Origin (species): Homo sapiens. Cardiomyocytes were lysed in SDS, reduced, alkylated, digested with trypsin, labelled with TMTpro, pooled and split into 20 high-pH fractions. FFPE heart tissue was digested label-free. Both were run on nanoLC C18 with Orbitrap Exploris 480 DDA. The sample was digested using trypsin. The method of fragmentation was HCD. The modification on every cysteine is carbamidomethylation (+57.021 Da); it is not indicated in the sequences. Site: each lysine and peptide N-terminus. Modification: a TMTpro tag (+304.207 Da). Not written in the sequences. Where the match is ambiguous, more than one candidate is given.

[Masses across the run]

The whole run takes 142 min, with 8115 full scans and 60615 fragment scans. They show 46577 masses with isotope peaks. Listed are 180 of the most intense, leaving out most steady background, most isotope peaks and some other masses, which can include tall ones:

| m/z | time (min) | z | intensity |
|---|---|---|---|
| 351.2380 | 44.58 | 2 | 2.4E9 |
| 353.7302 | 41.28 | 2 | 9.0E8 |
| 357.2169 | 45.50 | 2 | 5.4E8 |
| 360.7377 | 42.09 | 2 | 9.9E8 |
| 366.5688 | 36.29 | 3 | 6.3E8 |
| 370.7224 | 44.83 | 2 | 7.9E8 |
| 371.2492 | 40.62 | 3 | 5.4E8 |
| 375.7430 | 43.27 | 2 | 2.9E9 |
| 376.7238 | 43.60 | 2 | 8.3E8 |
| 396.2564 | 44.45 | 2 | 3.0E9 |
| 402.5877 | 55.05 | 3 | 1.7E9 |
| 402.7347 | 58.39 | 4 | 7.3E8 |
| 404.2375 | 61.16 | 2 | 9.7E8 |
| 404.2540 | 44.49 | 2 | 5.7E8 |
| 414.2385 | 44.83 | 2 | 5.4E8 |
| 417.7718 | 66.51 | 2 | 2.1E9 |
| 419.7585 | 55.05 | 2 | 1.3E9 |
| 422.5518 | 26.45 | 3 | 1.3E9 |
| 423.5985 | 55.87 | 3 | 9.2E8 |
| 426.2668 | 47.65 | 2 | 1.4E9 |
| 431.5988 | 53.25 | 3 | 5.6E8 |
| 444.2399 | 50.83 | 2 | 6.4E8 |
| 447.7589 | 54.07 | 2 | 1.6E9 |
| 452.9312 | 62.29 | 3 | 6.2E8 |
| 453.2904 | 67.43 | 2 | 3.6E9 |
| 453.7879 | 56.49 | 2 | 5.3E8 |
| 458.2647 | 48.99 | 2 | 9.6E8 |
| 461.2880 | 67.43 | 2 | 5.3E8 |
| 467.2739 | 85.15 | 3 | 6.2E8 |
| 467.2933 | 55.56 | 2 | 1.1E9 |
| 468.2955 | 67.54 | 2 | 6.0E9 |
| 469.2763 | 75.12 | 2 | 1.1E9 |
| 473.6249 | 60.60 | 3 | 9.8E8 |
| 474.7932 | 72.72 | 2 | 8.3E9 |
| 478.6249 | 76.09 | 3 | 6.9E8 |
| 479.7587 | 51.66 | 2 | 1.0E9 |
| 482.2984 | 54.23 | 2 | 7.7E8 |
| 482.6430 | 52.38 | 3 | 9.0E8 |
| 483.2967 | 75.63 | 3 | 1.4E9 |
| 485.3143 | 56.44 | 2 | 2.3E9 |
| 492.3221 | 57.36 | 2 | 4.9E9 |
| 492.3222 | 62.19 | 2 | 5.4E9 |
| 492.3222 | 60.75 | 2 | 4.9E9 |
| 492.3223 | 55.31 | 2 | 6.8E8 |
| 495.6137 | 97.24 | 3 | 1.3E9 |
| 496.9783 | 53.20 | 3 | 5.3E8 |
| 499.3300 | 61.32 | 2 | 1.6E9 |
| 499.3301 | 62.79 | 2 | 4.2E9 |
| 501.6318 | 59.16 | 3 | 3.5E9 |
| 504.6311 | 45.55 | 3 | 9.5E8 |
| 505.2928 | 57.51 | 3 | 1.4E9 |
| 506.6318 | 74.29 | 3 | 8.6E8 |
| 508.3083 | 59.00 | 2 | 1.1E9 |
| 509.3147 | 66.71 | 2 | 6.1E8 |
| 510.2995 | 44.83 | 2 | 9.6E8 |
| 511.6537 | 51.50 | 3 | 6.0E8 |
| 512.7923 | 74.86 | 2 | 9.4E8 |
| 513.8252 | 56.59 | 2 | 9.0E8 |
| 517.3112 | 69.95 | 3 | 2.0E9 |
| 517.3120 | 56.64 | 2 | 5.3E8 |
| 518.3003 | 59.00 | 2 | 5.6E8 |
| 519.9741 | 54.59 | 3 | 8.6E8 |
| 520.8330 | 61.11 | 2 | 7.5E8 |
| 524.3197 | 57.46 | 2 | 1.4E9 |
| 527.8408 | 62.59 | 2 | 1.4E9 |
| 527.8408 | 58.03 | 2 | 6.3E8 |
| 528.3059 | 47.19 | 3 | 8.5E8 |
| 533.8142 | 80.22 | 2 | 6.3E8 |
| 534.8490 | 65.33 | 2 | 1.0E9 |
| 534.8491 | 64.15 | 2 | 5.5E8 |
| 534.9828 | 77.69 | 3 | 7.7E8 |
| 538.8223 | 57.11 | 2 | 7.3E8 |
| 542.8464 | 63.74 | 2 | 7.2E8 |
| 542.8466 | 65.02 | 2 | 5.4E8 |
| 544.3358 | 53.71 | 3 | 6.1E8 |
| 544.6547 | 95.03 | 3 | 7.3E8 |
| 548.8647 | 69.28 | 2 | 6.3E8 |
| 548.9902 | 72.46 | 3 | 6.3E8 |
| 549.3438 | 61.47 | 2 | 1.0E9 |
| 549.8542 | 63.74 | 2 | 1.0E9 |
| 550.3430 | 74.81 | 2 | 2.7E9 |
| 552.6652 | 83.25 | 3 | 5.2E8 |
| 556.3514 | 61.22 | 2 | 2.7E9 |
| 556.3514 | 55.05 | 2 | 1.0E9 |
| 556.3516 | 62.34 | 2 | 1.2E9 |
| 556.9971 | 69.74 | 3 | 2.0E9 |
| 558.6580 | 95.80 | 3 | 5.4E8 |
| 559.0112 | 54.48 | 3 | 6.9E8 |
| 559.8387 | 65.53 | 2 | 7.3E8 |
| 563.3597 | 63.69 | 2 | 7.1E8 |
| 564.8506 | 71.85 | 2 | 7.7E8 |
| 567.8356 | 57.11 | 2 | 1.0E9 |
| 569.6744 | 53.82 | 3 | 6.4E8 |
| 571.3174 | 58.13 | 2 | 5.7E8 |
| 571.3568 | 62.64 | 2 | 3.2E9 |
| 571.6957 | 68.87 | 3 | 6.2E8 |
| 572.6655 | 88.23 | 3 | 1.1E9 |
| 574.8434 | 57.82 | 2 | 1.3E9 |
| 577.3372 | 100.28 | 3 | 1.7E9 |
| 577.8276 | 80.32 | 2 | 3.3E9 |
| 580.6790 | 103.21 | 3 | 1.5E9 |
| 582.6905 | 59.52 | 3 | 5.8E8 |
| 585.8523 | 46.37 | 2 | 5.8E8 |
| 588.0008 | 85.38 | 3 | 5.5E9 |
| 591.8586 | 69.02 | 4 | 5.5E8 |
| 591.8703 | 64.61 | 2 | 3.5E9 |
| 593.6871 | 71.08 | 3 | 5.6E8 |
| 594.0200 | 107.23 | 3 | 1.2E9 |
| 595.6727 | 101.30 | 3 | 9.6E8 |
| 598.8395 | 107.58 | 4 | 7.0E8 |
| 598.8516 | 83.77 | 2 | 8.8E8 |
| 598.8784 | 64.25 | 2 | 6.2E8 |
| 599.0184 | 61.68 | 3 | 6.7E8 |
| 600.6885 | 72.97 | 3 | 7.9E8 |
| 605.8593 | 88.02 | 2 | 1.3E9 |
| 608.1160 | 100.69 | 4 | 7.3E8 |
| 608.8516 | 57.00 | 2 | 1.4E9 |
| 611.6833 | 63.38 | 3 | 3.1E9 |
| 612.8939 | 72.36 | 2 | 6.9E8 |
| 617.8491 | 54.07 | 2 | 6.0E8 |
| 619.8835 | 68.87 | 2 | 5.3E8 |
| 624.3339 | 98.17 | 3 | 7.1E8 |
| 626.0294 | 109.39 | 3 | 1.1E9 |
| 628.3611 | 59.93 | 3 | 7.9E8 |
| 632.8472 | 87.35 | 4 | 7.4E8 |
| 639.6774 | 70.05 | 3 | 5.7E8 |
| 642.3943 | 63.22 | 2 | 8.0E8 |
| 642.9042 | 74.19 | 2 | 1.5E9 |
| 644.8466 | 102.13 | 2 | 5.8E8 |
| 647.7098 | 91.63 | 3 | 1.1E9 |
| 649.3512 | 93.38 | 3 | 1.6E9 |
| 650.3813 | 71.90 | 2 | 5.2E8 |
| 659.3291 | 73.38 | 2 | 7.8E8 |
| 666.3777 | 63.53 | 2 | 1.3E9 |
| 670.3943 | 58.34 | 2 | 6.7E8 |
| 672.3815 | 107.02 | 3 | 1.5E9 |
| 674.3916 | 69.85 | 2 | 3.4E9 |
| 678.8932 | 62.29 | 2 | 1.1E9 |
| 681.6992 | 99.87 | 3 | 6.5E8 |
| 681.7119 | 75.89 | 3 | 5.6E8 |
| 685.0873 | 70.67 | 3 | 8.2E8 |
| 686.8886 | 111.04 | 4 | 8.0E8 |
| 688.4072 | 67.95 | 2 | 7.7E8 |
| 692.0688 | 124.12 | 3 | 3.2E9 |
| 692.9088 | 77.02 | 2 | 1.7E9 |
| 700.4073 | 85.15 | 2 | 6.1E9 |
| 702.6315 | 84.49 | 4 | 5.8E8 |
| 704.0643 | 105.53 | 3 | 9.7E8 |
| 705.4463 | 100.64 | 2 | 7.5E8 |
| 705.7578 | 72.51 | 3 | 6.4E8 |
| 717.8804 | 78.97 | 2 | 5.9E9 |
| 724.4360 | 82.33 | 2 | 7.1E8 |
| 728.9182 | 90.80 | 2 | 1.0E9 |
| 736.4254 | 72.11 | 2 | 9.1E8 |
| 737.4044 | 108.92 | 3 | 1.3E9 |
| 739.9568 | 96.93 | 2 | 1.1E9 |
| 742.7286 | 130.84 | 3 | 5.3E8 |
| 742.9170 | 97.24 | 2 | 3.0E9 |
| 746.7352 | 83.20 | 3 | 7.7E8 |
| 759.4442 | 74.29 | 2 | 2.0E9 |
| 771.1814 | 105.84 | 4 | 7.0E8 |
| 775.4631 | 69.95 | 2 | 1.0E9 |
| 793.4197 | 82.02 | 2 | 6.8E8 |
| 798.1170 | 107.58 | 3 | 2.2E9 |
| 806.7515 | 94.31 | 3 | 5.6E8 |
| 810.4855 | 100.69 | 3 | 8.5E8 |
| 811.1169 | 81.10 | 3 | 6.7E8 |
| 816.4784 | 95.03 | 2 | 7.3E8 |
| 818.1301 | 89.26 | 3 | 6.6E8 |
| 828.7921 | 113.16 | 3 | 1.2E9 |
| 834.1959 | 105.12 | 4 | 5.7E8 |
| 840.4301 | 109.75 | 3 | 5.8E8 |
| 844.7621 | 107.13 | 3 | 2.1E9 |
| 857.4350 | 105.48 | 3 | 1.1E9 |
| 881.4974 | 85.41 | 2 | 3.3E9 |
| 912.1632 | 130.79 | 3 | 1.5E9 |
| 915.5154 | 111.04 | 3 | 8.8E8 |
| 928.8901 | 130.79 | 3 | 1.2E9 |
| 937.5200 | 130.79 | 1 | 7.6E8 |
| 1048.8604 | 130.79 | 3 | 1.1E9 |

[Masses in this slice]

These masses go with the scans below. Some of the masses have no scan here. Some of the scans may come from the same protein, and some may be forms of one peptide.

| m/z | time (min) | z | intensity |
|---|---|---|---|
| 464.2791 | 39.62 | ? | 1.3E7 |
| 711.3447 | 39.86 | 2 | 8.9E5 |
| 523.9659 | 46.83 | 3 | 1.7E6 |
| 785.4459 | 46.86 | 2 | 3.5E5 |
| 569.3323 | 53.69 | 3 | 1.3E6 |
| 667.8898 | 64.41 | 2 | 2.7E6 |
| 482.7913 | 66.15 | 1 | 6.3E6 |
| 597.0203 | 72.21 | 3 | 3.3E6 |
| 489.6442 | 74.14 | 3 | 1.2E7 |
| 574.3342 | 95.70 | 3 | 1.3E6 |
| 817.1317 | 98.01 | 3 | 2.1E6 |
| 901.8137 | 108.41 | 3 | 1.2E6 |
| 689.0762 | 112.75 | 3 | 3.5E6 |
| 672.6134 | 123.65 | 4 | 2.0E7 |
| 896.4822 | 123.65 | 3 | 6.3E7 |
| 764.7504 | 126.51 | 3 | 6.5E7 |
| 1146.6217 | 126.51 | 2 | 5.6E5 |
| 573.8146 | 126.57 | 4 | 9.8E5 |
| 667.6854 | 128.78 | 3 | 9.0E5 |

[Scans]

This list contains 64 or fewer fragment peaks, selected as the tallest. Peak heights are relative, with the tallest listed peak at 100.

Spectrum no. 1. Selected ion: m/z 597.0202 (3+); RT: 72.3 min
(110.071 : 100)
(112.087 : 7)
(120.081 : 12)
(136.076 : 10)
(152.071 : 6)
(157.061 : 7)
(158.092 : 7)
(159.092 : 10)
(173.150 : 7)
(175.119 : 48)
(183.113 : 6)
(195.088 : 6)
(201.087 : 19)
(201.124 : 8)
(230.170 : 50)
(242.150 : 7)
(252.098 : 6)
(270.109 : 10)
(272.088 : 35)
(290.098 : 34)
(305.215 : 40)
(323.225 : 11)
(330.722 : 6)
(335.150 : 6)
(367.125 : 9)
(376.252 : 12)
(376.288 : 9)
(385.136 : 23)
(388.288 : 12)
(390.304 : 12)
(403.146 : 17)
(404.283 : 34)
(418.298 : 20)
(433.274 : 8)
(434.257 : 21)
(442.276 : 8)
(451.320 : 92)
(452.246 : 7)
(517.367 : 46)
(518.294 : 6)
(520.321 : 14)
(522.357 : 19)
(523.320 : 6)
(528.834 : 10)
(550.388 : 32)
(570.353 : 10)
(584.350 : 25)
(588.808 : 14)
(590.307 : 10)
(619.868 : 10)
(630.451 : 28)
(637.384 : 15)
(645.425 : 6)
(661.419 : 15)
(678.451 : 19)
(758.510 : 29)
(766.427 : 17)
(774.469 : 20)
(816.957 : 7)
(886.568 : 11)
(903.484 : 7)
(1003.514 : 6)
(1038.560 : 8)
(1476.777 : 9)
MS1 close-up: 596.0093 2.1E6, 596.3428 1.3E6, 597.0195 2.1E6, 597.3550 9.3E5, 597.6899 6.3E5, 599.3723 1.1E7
Match: VLIQQHEDAK
Confidence: 0.99
Protein: Protein Shroom2 (SHROOM2, Q13796)
Marked peaks: y1+ = 451.320 | y2+ = 522.357 | y3+ = 637.384 | y4+ = 766.427 | y5+ = 903.484 | y5++ = 452.246 | b1+ = 404.283 | b2+ = 517.367 | b3+ = 630.451 | b4+ = 758.510 | b5+ = 886.568 | a1+ = 376.288 | imm(H) = 110.071 | whole tag = 305.215

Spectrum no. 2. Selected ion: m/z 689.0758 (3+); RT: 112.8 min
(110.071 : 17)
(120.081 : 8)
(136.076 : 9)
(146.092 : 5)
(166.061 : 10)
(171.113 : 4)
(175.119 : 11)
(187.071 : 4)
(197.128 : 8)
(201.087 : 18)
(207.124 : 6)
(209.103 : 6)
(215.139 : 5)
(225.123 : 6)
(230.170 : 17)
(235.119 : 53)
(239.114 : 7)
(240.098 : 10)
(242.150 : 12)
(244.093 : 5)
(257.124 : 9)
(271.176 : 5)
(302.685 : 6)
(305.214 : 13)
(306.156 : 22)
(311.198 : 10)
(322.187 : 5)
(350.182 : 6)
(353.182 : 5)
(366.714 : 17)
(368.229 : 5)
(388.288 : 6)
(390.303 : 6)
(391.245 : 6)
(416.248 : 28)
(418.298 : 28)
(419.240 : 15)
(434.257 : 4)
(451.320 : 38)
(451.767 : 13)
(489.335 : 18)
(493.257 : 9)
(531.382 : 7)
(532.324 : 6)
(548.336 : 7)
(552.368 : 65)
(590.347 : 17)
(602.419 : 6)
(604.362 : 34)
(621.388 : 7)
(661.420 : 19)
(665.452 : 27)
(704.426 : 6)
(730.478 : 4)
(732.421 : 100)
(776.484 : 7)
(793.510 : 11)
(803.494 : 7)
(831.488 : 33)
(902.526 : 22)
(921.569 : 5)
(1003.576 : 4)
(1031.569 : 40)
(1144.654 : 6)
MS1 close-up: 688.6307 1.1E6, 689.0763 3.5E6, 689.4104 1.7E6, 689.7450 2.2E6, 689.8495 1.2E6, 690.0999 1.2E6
Match: LADQVAEIQQLTK
Confidence: 0.99
Protein: Rho guanine nucleotide exchange factor 10-like protein (ARHGEF10L, Q9HCE6)
Marked peaks: y1+ = 451.320 | y2+ = 552.368 | y3+ = 665.452 | y4+ = 793.510 | y5+ = 921.569 | b1+ = 418.298 | b2+ = 489.335 | b3+ = 604.362 | b4+ = 732.421 | b5+ = 831.488 | b6+ = 902.526 | b7+ = 1031.569 | b8+ = 1144.654 | y4-NH3+ = 776.484 | a1+ = 390.303 | a4+ = 704.426 | a5+ = 803.494 | a7+ = 1003.576 | internal-VA = 171.113 | internal-AD = 187.071 | internal-LT-H2O = 197.128 | internal-AE = 201.087 | internal-LT = 215.139 | internal-IQ = 242.150 | internal-DQ = 244.093 | internal-QQ = 257.124 | whole tag = 305.214

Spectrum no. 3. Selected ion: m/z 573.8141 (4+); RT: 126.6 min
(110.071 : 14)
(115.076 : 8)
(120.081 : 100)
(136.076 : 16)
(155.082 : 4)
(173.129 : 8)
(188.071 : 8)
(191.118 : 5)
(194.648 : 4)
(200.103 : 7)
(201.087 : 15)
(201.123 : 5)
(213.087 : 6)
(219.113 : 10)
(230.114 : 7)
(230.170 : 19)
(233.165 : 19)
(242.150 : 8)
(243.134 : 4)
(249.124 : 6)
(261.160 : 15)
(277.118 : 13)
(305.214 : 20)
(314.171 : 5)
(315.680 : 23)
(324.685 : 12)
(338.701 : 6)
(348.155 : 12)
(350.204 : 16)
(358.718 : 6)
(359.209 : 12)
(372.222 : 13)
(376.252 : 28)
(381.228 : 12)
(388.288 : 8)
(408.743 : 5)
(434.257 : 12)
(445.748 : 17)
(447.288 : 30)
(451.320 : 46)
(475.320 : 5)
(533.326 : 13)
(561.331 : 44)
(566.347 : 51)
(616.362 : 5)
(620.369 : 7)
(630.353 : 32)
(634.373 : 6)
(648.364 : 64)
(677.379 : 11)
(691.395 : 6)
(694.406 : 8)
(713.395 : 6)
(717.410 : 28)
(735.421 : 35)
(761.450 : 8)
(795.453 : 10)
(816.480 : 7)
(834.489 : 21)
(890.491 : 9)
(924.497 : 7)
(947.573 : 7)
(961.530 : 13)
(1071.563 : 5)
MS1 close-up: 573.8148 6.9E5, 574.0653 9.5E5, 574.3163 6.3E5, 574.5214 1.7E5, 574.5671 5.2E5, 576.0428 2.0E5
Match: AANSLEAFIFETQDK
Confidence: 0.99
Protein: Hypoxia up-regulated protein 1 (HYOU1, Q9Y4L1)
Marked peaks: y1+ = 451.320 | y2+ = 566.347 | y3+ = 694.406 | y4+ = 795.453 | y5+ = 924.497 | y6+ = 1071.563 | b1+ = 376.252 | b2+ = 447.288 | b3+ = 561.331 | b4+ = 648.364 | b5+ = 761.450 | b6+ = 890.491 | b7+ = 961.530 | y3-NH3+ = 677.379 | y3-H2O++ = 338.701 | b4-H2O+ = 630.353 | a4+ = 620.369 | internal-SL-CO = 173.129 | internal-AF-CO = 191.118 | internal-EA = 201.087 | internal-SL = 201.123 | internal-AF = 219.113 | internal-TQ = 230.114 | internal-FI-CO = 233.165 | internal-LE = 243.134 | internal-FE-CO = 249.124 | internal-FI = 261.160 | internal-FE = 277.118 | internal-LEA = 314.171 | internal-EAF = 348.155 | imm(F) = 120.081 | whole tag = 305.214

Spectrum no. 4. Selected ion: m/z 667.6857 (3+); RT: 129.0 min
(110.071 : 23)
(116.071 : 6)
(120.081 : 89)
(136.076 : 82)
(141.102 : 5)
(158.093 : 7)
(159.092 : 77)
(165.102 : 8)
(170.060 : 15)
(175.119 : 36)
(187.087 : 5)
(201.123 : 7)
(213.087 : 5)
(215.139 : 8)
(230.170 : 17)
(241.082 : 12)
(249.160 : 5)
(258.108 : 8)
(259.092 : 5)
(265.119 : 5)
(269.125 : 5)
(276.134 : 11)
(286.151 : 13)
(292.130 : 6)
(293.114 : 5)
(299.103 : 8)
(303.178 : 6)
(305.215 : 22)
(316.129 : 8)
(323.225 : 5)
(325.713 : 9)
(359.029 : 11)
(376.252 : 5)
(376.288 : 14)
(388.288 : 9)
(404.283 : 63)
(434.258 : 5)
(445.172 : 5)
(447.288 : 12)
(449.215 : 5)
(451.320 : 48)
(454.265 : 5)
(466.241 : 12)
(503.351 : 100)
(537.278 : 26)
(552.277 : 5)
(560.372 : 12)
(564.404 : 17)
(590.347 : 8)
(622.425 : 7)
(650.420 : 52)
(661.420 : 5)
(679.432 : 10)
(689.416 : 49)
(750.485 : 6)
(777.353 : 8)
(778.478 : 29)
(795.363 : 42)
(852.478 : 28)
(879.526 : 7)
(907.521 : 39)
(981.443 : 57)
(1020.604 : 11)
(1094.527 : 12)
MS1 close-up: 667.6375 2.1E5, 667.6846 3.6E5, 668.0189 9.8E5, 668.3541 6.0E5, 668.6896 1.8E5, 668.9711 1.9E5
Match: VVFQEIWEEAYQR
Confidence: 0.99
Protein: RING finger protein 207 (RNF207, Q6ZRF8)
Marked peaks: y1+ = 175.119 | y2+ = 303.178 | y3+ = 466.241 | y4+ = 537.278 | y6+ = 795.363 | y7+ = 981.443 | y8+ = 1094.527 | b1+ = 404.283 | b2+ = 503.351 | b3+ = 650.420 | b4+ = 778.478 | b5+ = 907.521 | b6+ = 1020.604 | y1-NH3+ = 158.093 | y2-NH3+ = 286.151 | y3-NH3+ = 449.215 | y6-H2O+ = 777.353 | a1+ = 376.288 | a3+ = 622.425 | a4+ = 750.485 | a5+ = 879.526 | internal-EE-H2O = 241.082 | internal-QE = 258.108 | internal-EE = 259.092 | internal-FQ = 276.134 | internal-YQ = 292.130 | internal-WE = 316.129 | internal-WEE = 445.172 | imm(F) = 120.081 | imm(Y) = 136.076 | imm(W) = 159.092 | whole tag = 305.215

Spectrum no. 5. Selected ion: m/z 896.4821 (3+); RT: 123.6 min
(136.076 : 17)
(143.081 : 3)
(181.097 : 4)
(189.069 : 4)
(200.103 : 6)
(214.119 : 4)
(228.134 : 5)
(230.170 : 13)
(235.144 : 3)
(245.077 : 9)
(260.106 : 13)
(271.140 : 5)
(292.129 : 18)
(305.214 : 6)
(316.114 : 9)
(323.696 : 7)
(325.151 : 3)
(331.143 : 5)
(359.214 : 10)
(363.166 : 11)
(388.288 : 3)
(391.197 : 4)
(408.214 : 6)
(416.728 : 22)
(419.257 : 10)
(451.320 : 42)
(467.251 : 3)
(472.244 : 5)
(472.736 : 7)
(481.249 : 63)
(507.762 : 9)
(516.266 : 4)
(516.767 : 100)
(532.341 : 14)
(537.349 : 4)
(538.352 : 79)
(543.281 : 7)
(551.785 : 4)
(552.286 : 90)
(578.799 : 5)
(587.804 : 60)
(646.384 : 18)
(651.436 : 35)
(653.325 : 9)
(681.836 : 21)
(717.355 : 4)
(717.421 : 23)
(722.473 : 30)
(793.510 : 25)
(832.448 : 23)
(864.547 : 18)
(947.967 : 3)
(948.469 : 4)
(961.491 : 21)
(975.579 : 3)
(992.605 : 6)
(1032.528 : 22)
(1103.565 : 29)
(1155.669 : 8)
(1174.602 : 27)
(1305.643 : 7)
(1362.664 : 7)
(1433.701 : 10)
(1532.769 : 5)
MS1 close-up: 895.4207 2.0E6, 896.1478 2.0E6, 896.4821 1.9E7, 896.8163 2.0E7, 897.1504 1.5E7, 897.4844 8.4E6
Match: NINADEAAAMGAVYQAAALSK
Confidence: 0.99
Protein: Hypoxia up-regulated protein 1 (HYOU1, Q9Y4L1)
Marked peaks: y1+ = 451.320 | y2+ = 538.352 | y3+ = 651.436 | y4+ = 722.473 | y5+ = 793.510 | y6+ = 864.547 | y7+ = 992.605 | y8+ = 1155.669 | b1+ = 419.257 | b2+ = 532.341 | b3+ = 646.384 | b4+ = 717.421 | b5+ = 832.448 | b6+ = 961.491 | b7+ = 1032.528 | b8+ = 1103.565 | b9+ = 1174.602 | b10+ = 1305.643 | b11+ = 1362.664 | b12+ = 1433.701 | b13+ = 1532.769 | y7-NH3+ = 975.579 | internal-AA = 143.081 | internal-MG = 189.069 | internal-QA = 200.103 | internal-AAA = 214.119 | internal-IN = 228.134 | internal-DE = 245.077 | internal-AMG = 260.106 | internal-QAA = 271.140 | internal-YQ = 292.129 | internal-ADE = 316.114 | internal-AAMG = 331.143 | internal-YQA = 363.166 | internal-VYQ = 391.197 | imm(Y) = 136.076 | whole tag = 305.214

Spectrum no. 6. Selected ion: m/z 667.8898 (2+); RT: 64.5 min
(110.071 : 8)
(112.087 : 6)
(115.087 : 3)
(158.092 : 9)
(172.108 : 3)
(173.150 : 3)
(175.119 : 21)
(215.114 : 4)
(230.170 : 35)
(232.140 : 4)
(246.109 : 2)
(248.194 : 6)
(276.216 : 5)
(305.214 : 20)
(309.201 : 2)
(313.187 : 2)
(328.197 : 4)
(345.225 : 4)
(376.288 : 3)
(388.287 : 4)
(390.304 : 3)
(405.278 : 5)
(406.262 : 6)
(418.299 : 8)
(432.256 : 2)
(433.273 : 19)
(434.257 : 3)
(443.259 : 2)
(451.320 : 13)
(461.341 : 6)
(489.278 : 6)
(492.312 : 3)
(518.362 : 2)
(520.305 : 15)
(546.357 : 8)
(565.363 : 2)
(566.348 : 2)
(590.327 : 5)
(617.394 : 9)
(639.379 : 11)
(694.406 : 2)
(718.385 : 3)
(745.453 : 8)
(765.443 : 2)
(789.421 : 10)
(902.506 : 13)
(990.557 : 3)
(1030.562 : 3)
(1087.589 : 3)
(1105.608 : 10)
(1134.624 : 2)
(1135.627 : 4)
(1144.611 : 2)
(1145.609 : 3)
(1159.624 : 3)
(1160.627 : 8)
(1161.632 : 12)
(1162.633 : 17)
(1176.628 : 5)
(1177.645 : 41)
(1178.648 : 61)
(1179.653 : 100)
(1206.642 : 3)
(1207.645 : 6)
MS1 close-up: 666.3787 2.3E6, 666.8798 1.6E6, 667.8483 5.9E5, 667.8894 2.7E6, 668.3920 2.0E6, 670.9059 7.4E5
Match: QLAQTGSLGR
Confidence: 0.99
Protein: SH3 domain-binding protein 1 (SH3BP1, Q9Y3L3)
Marked peaks: y1+ = 175.119 | y2+ = 232.140 | y3+ = 345.225 | y4+ = 432.256 | y5+ = 489.278 | y6+ = 590.327 | y7+ = 718.385 | y8+ = 789.421 | y9+ = 902.506 | b1+ = 433.273 | b2+ = 546.357 | b3+ = 617.394 | b4+ = 745.453 | b7+ = 990.557 | y1-NH3+ = 158.092 | y2-NH3+ = 215.114 | y3-NH3+ = 328.197 | a1+ = 405.278 | a2+ = 518.362 | internal-TGS = 246.109 | internal-LAQ = 313.187 | imm(R-NH3) = 112.087 | whole tag = 305.214

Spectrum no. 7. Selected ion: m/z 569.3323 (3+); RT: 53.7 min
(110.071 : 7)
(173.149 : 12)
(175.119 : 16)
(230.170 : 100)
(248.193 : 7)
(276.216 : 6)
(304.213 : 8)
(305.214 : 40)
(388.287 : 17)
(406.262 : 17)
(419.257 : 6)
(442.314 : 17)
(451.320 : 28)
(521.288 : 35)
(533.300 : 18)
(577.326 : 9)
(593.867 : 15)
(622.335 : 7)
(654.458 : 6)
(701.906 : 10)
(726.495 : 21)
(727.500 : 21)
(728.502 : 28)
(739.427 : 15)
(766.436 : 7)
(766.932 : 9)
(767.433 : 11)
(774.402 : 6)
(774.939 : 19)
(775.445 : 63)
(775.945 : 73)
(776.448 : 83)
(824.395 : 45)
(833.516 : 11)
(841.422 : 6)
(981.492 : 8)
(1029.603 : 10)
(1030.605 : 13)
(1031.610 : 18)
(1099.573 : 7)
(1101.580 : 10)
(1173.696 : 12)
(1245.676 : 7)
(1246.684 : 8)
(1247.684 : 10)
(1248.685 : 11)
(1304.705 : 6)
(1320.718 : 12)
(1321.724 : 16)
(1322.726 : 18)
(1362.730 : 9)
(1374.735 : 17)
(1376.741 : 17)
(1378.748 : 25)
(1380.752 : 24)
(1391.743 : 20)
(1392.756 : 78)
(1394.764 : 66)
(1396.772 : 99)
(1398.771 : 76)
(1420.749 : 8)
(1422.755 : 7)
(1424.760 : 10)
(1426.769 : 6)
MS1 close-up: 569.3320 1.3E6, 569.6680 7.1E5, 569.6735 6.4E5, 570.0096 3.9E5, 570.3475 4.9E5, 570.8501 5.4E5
Match: NNPGSVPEKR
Confidence: 0.90
Protein: RING finger protein 207 (RNF207, Q6ZRF8)
Marked peaks: y1+ = 175.119 | y2++ = 304.213 | y4+ = 833.516 | y8+ = 1173.696 | b1+ = 419.257 | b2+ = 533.300 | b5+ = 774.402 | b8+ = 1099.573 | b9++ = 766.436 | whole tag = 305.214 | b9++ M+1 = 766.932 | b9++ M+2 = 767.433

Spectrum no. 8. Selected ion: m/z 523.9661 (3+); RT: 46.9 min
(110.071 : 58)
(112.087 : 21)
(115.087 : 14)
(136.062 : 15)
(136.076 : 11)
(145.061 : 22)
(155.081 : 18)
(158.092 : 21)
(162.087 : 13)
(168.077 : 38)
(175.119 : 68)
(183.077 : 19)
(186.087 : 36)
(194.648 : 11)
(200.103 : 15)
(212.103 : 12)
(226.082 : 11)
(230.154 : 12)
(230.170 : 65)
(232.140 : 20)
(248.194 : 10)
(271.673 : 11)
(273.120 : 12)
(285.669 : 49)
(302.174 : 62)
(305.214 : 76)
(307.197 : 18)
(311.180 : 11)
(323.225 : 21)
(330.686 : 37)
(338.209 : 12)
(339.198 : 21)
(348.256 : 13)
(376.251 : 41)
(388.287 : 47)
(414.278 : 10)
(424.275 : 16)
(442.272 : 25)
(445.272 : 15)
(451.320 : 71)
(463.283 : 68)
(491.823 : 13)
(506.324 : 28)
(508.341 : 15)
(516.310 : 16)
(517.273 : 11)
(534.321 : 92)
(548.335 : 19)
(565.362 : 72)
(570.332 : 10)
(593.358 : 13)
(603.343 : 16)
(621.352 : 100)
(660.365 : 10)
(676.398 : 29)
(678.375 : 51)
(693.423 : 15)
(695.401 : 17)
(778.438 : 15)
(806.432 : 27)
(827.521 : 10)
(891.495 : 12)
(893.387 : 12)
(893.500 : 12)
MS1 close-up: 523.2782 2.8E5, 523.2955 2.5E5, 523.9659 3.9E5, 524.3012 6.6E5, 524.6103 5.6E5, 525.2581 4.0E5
Match: ASASGQAQNK
Confidence: 0.99
Protein: Rho guanine nucleotide exchange factor 10-like protein (ARHGEF10L, Q9HCE6)
Marked peaks: y1+ = 451.320 | y2+ = 565.362 | y3+ = 693.423 | b1+ = 376.251 | b2+ = 463.283 | b3+ = 534.321 | b4+ = 621.352 | b5+ = 678.375 | b6+ = 806.432 | y2-NH3+ = 548.335 | y3-NH3+ = 676.398 | b2-H2O+ = 445.272 | b3-H2O+ = 516.310 | b4-H2O+ = 603.343 | b5-H2O+ = 660.365 | a1+ = 348.256 | a3+ = 506.324 | a4+ = 593.358 | a6+ = 778.438 | internal-SGQ = 273.120 | whole tag = 305.214

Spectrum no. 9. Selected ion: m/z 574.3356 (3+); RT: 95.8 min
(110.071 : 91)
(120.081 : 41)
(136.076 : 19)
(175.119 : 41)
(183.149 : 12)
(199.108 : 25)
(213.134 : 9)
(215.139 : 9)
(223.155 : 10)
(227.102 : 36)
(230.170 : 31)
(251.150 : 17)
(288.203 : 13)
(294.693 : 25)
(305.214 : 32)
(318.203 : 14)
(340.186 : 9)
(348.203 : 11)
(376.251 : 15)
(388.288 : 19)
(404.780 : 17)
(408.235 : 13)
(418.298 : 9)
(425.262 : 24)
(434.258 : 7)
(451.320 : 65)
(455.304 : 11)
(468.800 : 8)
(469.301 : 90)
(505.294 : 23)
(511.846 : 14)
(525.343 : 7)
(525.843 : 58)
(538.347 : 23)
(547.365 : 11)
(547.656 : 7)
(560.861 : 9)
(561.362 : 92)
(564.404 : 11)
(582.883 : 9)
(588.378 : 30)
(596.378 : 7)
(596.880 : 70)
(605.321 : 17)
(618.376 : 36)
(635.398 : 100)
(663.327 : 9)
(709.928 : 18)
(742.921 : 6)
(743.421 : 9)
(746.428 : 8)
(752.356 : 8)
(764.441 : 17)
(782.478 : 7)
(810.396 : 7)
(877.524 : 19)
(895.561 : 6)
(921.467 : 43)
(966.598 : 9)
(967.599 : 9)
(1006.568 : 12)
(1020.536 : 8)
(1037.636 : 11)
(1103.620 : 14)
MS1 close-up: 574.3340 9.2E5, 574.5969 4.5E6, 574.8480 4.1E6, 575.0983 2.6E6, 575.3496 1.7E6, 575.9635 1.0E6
Match: AEIMGDVLHK
Confidence: 0.99
Protein: RING finger protein 207 (RNF207, Q6ZRF8)
Marked peaks: y1+ = 451.320 | y2+ = 588.378 | y2++ = 294.693 | y7+ = 1103.620 | b1+ = 376.251 | b2+ = 505.294 | b3+ = 618.376 | b6+ = 921.467 | b7+ = 1020.536 | imm(H) = 110.071 | whole tag = 305.214
Looks chimeric with: AKEIAAPELEPLHLR [z=4] - y1+ = 175.119 | y2+ = 288.203 | y3+ = 425.262 | y4+ = 538.347 | y5+ = 635.398 | y6+ = 764.441 | y7+ = 877.524 | y8+ = 1006.568

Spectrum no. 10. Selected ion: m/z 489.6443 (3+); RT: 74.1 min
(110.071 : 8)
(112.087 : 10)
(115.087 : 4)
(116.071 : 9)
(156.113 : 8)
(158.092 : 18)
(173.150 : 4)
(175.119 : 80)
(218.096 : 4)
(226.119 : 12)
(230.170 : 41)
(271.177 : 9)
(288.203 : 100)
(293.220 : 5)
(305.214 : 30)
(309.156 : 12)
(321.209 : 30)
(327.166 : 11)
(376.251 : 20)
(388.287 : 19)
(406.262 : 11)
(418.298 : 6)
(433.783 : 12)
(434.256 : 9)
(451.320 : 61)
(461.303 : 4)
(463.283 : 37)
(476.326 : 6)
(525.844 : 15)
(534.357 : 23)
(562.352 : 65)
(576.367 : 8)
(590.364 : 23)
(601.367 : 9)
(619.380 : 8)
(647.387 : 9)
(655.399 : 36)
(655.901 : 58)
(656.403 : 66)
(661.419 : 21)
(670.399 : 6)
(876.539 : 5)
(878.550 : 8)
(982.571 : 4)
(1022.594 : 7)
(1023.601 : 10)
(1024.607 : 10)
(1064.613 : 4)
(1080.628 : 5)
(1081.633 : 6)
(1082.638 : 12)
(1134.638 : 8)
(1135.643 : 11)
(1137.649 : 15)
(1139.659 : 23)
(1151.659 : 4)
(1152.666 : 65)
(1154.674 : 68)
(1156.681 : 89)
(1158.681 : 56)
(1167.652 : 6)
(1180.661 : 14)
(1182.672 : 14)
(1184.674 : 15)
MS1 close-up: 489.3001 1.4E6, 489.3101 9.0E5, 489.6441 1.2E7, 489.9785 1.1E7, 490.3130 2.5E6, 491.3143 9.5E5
Match: EKLAELR
Confidence: 0.95
Protein: Hypoxia up-regulated protein 1 (HYOU1, Q9Y4L1)
Marked peaks: y1+ = 175.119 | y2+ = 288.203 | y5+ = 601.367 | b1+ = 434.256 | b2++ = 433.783 | b4++ = 525.844 | b5++ = 590.364 | y1-NH3+ = 158.092 | y2-NH3+ = 271.177 | a1+ = 406.262 | imm(R-NH3) = 112.087 | whole tag = 305.214

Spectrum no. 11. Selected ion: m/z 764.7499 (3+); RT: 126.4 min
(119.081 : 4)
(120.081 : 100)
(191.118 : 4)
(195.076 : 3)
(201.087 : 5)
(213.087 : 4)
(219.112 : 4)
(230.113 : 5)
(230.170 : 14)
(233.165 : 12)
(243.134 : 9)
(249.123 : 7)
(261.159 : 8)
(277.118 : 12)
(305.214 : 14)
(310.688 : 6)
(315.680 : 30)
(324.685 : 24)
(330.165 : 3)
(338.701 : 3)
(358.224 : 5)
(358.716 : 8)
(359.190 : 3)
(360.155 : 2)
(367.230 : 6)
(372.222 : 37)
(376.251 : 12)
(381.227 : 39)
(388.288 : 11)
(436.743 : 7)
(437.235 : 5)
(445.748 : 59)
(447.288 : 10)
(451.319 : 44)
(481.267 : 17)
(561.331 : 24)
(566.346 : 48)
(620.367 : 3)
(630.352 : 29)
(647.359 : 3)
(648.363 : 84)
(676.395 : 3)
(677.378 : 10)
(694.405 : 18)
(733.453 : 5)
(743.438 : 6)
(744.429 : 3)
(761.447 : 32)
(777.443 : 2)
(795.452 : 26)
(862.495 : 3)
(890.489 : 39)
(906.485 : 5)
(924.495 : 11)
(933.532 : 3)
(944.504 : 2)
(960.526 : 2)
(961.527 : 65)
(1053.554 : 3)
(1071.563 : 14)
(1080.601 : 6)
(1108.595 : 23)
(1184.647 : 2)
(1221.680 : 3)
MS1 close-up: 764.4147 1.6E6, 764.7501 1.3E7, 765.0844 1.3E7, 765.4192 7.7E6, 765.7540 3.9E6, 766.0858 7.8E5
Same neutral mass as scan 3, in a different charge state and at about the same time. Recurring here: that scan's b6+, b7+, y1+, y2+, y3+, y4+, y5+ and y6+.
Match: AANSLEAFIFETQDK
Confidence: 0.99
Protein: Hypoxia up-regulated protein 1 (HYOU1, Q9Y4L1)
Marked peaks: y1+ = 451.319 | y2+ = 566.346 | y3+ = 694.405 | y4+ = 795.452 | y5+ = 924.495 | y6+ = 1071.563 | y7+ = 1184.647 | b1+ = 376.251 | b2+ = 447.288 | b3+ = 561.331 | b4+ = 648.363 | b5+ = 761.447 | b6+ = 890.489 | b7+ = 961.527 | b8+ = 1108.595 | b9+ = 1221.680 | y3-H2O+ = 676.395 | y3-NH3+ = 677.378 | y3-H2O++ = 338.701 | y4-H2O+ = 777.443 | y5-H2O+ = 906.485 | y6-H2O+ = 1053.554 | b4-H2O+ = 630.352 | b5-H2O+ = 743.438 | b7-NH3+ = 944.504 | a4+ = 620.367 | a5+ = 733.453 | a6+ = 862.495 | a7+ = 933.532 | a8+ = 1080.601 | internal-AF-CO = 191.118 | internal-EA = 201.087 | internal-AF = 219.112 | internal-TQ = 230.113 | internal-FI-CO = 233.165 | internal-LE = 243.134 | internal-FE-CO = 249.123 | internal-FI = 261.159 | internal-FE = 277.118 | internal-SLE = 330.165 | imm(F) = 120.081 | whole tag = 305.214

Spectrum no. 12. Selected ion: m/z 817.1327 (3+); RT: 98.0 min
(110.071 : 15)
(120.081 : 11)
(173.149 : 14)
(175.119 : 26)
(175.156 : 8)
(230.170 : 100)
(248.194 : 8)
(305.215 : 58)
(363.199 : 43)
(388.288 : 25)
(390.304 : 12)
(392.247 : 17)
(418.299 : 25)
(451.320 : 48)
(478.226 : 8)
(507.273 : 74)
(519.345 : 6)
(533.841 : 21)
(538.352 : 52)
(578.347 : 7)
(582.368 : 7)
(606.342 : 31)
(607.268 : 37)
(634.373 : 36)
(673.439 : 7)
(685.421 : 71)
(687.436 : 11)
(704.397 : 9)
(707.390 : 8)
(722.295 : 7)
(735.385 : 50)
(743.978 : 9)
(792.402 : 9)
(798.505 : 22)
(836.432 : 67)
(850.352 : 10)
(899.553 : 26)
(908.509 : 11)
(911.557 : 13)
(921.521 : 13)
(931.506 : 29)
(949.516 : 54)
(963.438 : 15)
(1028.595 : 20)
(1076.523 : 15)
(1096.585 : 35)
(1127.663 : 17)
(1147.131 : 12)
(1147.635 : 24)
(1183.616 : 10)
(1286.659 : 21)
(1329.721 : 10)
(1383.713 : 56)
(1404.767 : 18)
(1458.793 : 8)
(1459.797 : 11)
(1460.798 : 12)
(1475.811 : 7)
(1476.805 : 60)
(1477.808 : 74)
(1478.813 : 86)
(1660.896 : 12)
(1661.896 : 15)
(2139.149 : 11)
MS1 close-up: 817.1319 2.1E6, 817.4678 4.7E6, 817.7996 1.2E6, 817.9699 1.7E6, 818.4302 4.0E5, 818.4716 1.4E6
Match: LTDKPPLLIQDEDSTR
Confidence: 0.99
Protein: Protein Shroom2 (SHROOM2, Q13796)
Marked peaks: y1+ = 175.119 | y3+ = 363.199 | y4+ = 478.226 | y5+ = 607.268 | y6+ = 722.295 | y7+ = 850.352 | y8+ = 963.438 | y9+ = 1076.523 | y11+ = 1286.659 | y12+ = 1383.713 | y13++ = 908.509 | b1+ = 418.299 | b2+ = 519.345 | b3+ = 634.373 | b4++ = 533.841 | b5++ = 582.368 | b7++ = 687.436 | b8++ = 743.978 | a1+ = 390.304 | whole tag = 305.215

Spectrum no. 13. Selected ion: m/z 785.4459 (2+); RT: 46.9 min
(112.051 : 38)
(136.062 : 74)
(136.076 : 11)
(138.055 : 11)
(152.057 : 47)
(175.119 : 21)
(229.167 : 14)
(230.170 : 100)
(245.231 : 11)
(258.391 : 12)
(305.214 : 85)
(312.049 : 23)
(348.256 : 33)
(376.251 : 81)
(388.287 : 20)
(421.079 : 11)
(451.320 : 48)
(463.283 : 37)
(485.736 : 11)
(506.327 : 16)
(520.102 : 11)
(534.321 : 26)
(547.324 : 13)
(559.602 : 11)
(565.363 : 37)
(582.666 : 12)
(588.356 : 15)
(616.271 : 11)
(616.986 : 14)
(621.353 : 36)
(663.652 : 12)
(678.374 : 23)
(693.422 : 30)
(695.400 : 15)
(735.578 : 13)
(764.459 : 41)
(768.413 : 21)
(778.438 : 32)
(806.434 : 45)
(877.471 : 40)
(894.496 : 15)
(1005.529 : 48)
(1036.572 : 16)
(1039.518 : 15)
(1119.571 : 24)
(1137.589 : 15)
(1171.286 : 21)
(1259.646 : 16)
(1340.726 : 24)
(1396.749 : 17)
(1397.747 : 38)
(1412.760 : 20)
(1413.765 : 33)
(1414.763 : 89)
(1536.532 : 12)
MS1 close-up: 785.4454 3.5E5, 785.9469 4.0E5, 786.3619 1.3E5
Same neutral mass as scan 8, in a different charge state and at about the same time. Shared peaks include that scan's b2+, b3+, b4+, b5+, b6+, y1+, y2+ and y3+.
Match: ASASGQAQNK
Confidence: 0.99
Protein: Rho guanine nucleotide exchange factor 10-like protein (ARHGEF10L, Q9HCE6)
Marked peaks: y1+ = 451.320 | y2+ = 565.363 | y3+ = 693.422 | y4+ = 764.459 | y7+ = 1036.572 | b1+ = 376.251 | b2+ = 463.283 | b3+ = 534.321 | b4+ = 621.353 | b5+ = 678.374 | b6+ = 806.434 | b7+ = 877.471 | b8+ = 1005.529 | b9+ = 1119.571 | a1+ = 348.256 | a3+ = 506.327 | a6+ = 778.438 | whole tag = 305.214

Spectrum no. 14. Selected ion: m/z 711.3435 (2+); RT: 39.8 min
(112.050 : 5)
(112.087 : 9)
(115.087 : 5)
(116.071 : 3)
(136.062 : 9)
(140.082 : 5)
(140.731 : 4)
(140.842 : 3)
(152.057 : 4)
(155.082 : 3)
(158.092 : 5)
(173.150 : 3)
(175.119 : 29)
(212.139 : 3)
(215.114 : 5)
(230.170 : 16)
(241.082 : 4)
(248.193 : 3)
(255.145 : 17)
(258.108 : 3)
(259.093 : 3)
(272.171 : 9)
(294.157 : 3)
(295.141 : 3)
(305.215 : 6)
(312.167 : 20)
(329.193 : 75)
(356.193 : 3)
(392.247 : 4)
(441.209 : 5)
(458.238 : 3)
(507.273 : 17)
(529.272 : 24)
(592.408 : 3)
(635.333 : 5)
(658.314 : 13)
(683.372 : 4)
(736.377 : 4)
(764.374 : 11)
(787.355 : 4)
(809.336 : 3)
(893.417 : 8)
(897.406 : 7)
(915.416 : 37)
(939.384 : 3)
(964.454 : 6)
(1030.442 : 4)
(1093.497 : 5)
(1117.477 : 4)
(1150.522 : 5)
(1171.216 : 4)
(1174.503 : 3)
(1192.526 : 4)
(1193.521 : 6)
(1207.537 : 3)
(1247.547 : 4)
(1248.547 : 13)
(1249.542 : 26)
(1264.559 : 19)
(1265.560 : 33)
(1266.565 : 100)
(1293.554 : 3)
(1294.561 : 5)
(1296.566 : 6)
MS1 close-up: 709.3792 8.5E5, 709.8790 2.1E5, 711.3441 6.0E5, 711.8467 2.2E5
Match: SDQEEAEGPR
Confidence: 0.99
Protein: Rho guanine nucleotide exchange factor 10-like protein (ARHGEF10L, Q9HCE6)
Marked peaks: y1+ = 175.119 | y2+ = 272.171 | y3+ = 329.193 | y4+ = 458.238 | y5+ = 529.272 | y6+ = 658.314 | y7+ = 787.355 | y8+ = 915.416 | y9+ = 1030.442 | b1+ = 392.247 | b2+ = 507.273 | b3+ = 635.333 | b4+ = 764.374 | b5+ = 893.417 | b6+ = 964.454 | b7+ = 1093.497 | b8+ = 1150.522 | y1-NH3+ = 158.092 | y2-NH3+ = 255.145 | y3-NH3+ = 312.167 | y4-NH3+ = 441.209 | y8-H2O+ = 897.406 | a4+ = 736.377 | internal-GP = 155.082 | internal-EE-H2O = 241.082 | internal-QE = 258.108 | internal-EE = 259.093 | imm(R-NH3) = 112.087 | whole tag = 305.215

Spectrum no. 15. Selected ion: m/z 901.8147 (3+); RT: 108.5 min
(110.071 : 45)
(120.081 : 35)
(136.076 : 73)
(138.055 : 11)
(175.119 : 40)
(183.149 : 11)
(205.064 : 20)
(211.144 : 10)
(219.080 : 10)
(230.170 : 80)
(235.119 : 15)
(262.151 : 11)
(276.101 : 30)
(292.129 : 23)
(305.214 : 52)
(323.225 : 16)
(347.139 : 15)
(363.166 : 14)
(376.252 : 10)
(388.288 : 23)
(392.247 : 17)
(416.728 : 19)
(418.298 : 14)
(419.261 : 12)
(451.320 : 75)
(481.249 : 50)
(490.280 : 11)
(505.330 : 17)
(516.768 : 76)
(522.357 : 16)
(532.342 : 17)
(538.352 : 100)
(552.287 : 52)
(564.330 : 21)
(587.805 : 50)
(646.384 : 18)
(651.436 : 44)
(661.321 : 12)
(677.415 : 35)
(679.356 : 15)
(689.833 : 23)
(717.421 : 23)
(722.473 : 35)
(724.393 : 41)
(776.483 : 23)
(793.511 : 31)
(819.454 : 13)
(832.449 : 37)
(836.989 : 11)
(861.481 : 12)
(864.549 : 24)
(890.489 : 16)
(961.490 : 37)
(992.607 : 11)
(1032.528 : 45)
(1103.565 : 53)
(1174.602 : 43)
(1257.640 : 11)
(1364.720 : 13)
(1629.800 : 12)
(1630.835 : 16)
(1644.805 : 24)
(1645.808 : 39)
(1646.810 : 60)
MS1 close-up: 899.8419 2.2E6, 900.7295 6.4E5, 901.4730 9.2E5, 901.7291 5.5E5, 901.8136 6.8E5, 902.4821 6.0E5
Compared with scan 5, the neutral mass is about 16.00 Da heavier. Recurring here: that scan's b9+, y1+, y2+, y3+, y4+, y5+, y6+ and y7+.
Match: NINADEAAAM(+15.99)GAVYQAAALSK
Confidence: 0.99
Protein: Hypoxia up-regulated protein 1 (HYOU1, Q9Y4L1)
Marked peaks: y1+ = 451.320 | y2+ = 538.352 | y3+ = 651.436 | y4+ = 722.473 | y5+ = 793.511 | y6+ = 864.549 | y7+ = 992.607 | b1+ = 419.261 | b2+ = 532.342 | b3+ = 646.384 | b4+ = 717.421 | b5+ = 832.449 | b6+ = 961.490 | b7+ = 1032.528 | b8+ = 1103.565 | b9+ = 1174.602 | y5-NH3+ = 776.483 | b10-CH4SO+ = 1257.640 | internal-AM(+15.99)G = 276.101 | internal-AAM(+15.99)G = 347.139 | internal-YQA = 363.166 | imm(Y) = 136.076 | whole tag = 305.214

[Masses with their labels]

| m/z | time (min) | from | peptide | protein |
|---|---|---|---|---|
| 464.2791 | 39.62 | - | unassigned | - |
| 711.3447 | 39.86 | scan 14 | SDQEEAEGPR | ARHGEF10L |
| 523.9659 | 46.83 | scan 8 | ASASGQAQNK | ARHGEF10L |
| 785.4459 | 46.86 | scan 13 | ASASGQAQNK | ARHGEF10L |
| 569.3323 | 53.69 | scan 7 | NNPGSVPEKR | RNF207 |
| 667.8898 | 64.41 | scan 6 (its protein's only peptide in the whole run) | QLAQTGSLGR | SH3BP1 (rests on one peptide) |
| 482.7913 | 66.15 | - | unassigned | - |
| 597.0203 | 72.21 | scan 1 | VLIQQHEDAK | SHROOM2 |
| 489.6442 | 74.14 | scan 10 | EKLAELR | HYOU1 |
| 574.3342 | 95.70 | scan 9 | AEIMGDVLHK | RNF207 |
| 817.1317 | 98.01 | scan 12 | LTDKPPLLIQDEDSTR | SHROOM2 |
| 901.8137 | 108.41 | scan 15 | NINADEAAAM(+15.99)GAVYQAAALSK | HYOU1 |
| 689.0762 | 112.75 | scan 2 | LADQVAEIQQLTK | ARHGEF10L |
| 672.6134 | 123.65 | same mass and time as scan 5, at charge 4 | NINADEAAAMGAVYQAAALSK | HYOU1 |
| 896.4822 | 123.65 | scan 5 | NINADEAAAMGAVYQAAALSK | HYOU1 |
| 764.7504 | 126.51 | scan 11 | AANSLEAFIFETQDK | HYOU1 |
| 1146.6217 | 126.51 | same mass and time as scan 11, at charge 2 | AANSLEAFIFETQDK | HYOU1 |
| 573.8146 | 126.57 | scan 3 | AANSLEAFIFETQDK | HYOU1 |
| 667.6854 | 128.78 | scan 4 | VVFQEIWEEAYQR | RNF207 |

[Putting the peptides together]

- Scans 1 and 12: 2 peptides of Protein Shroom2 (SHROOM2, Q13796). These scans cover residues 1181-1196 and 1537-1546 of its 1616 residues.
- Scans 2, 8, 13 and 14: 3 peptides of Rho guanine nucleotide exchange factor 10-like protein (ARHGEF10L, Q9HCE6). These scans cover residues 506-518, 635-644 and 1133-1142 of its 1279 residues.
- Scans 3, 5, 10, 11 and 15: 3 peptides of Hypoxia up-regulated protein 1 (HYOU1, Q9Y4L1). These scans cover residues 408-428, 739-753 and 796-802 of its 999 residues.
- Scans 4, 7 and 9: 3 peptides of RING finger protein 207 (RNF207, Q6ZRF8). These scans cover residues 461-470, 490-502 and 579-588 of its 634 residues.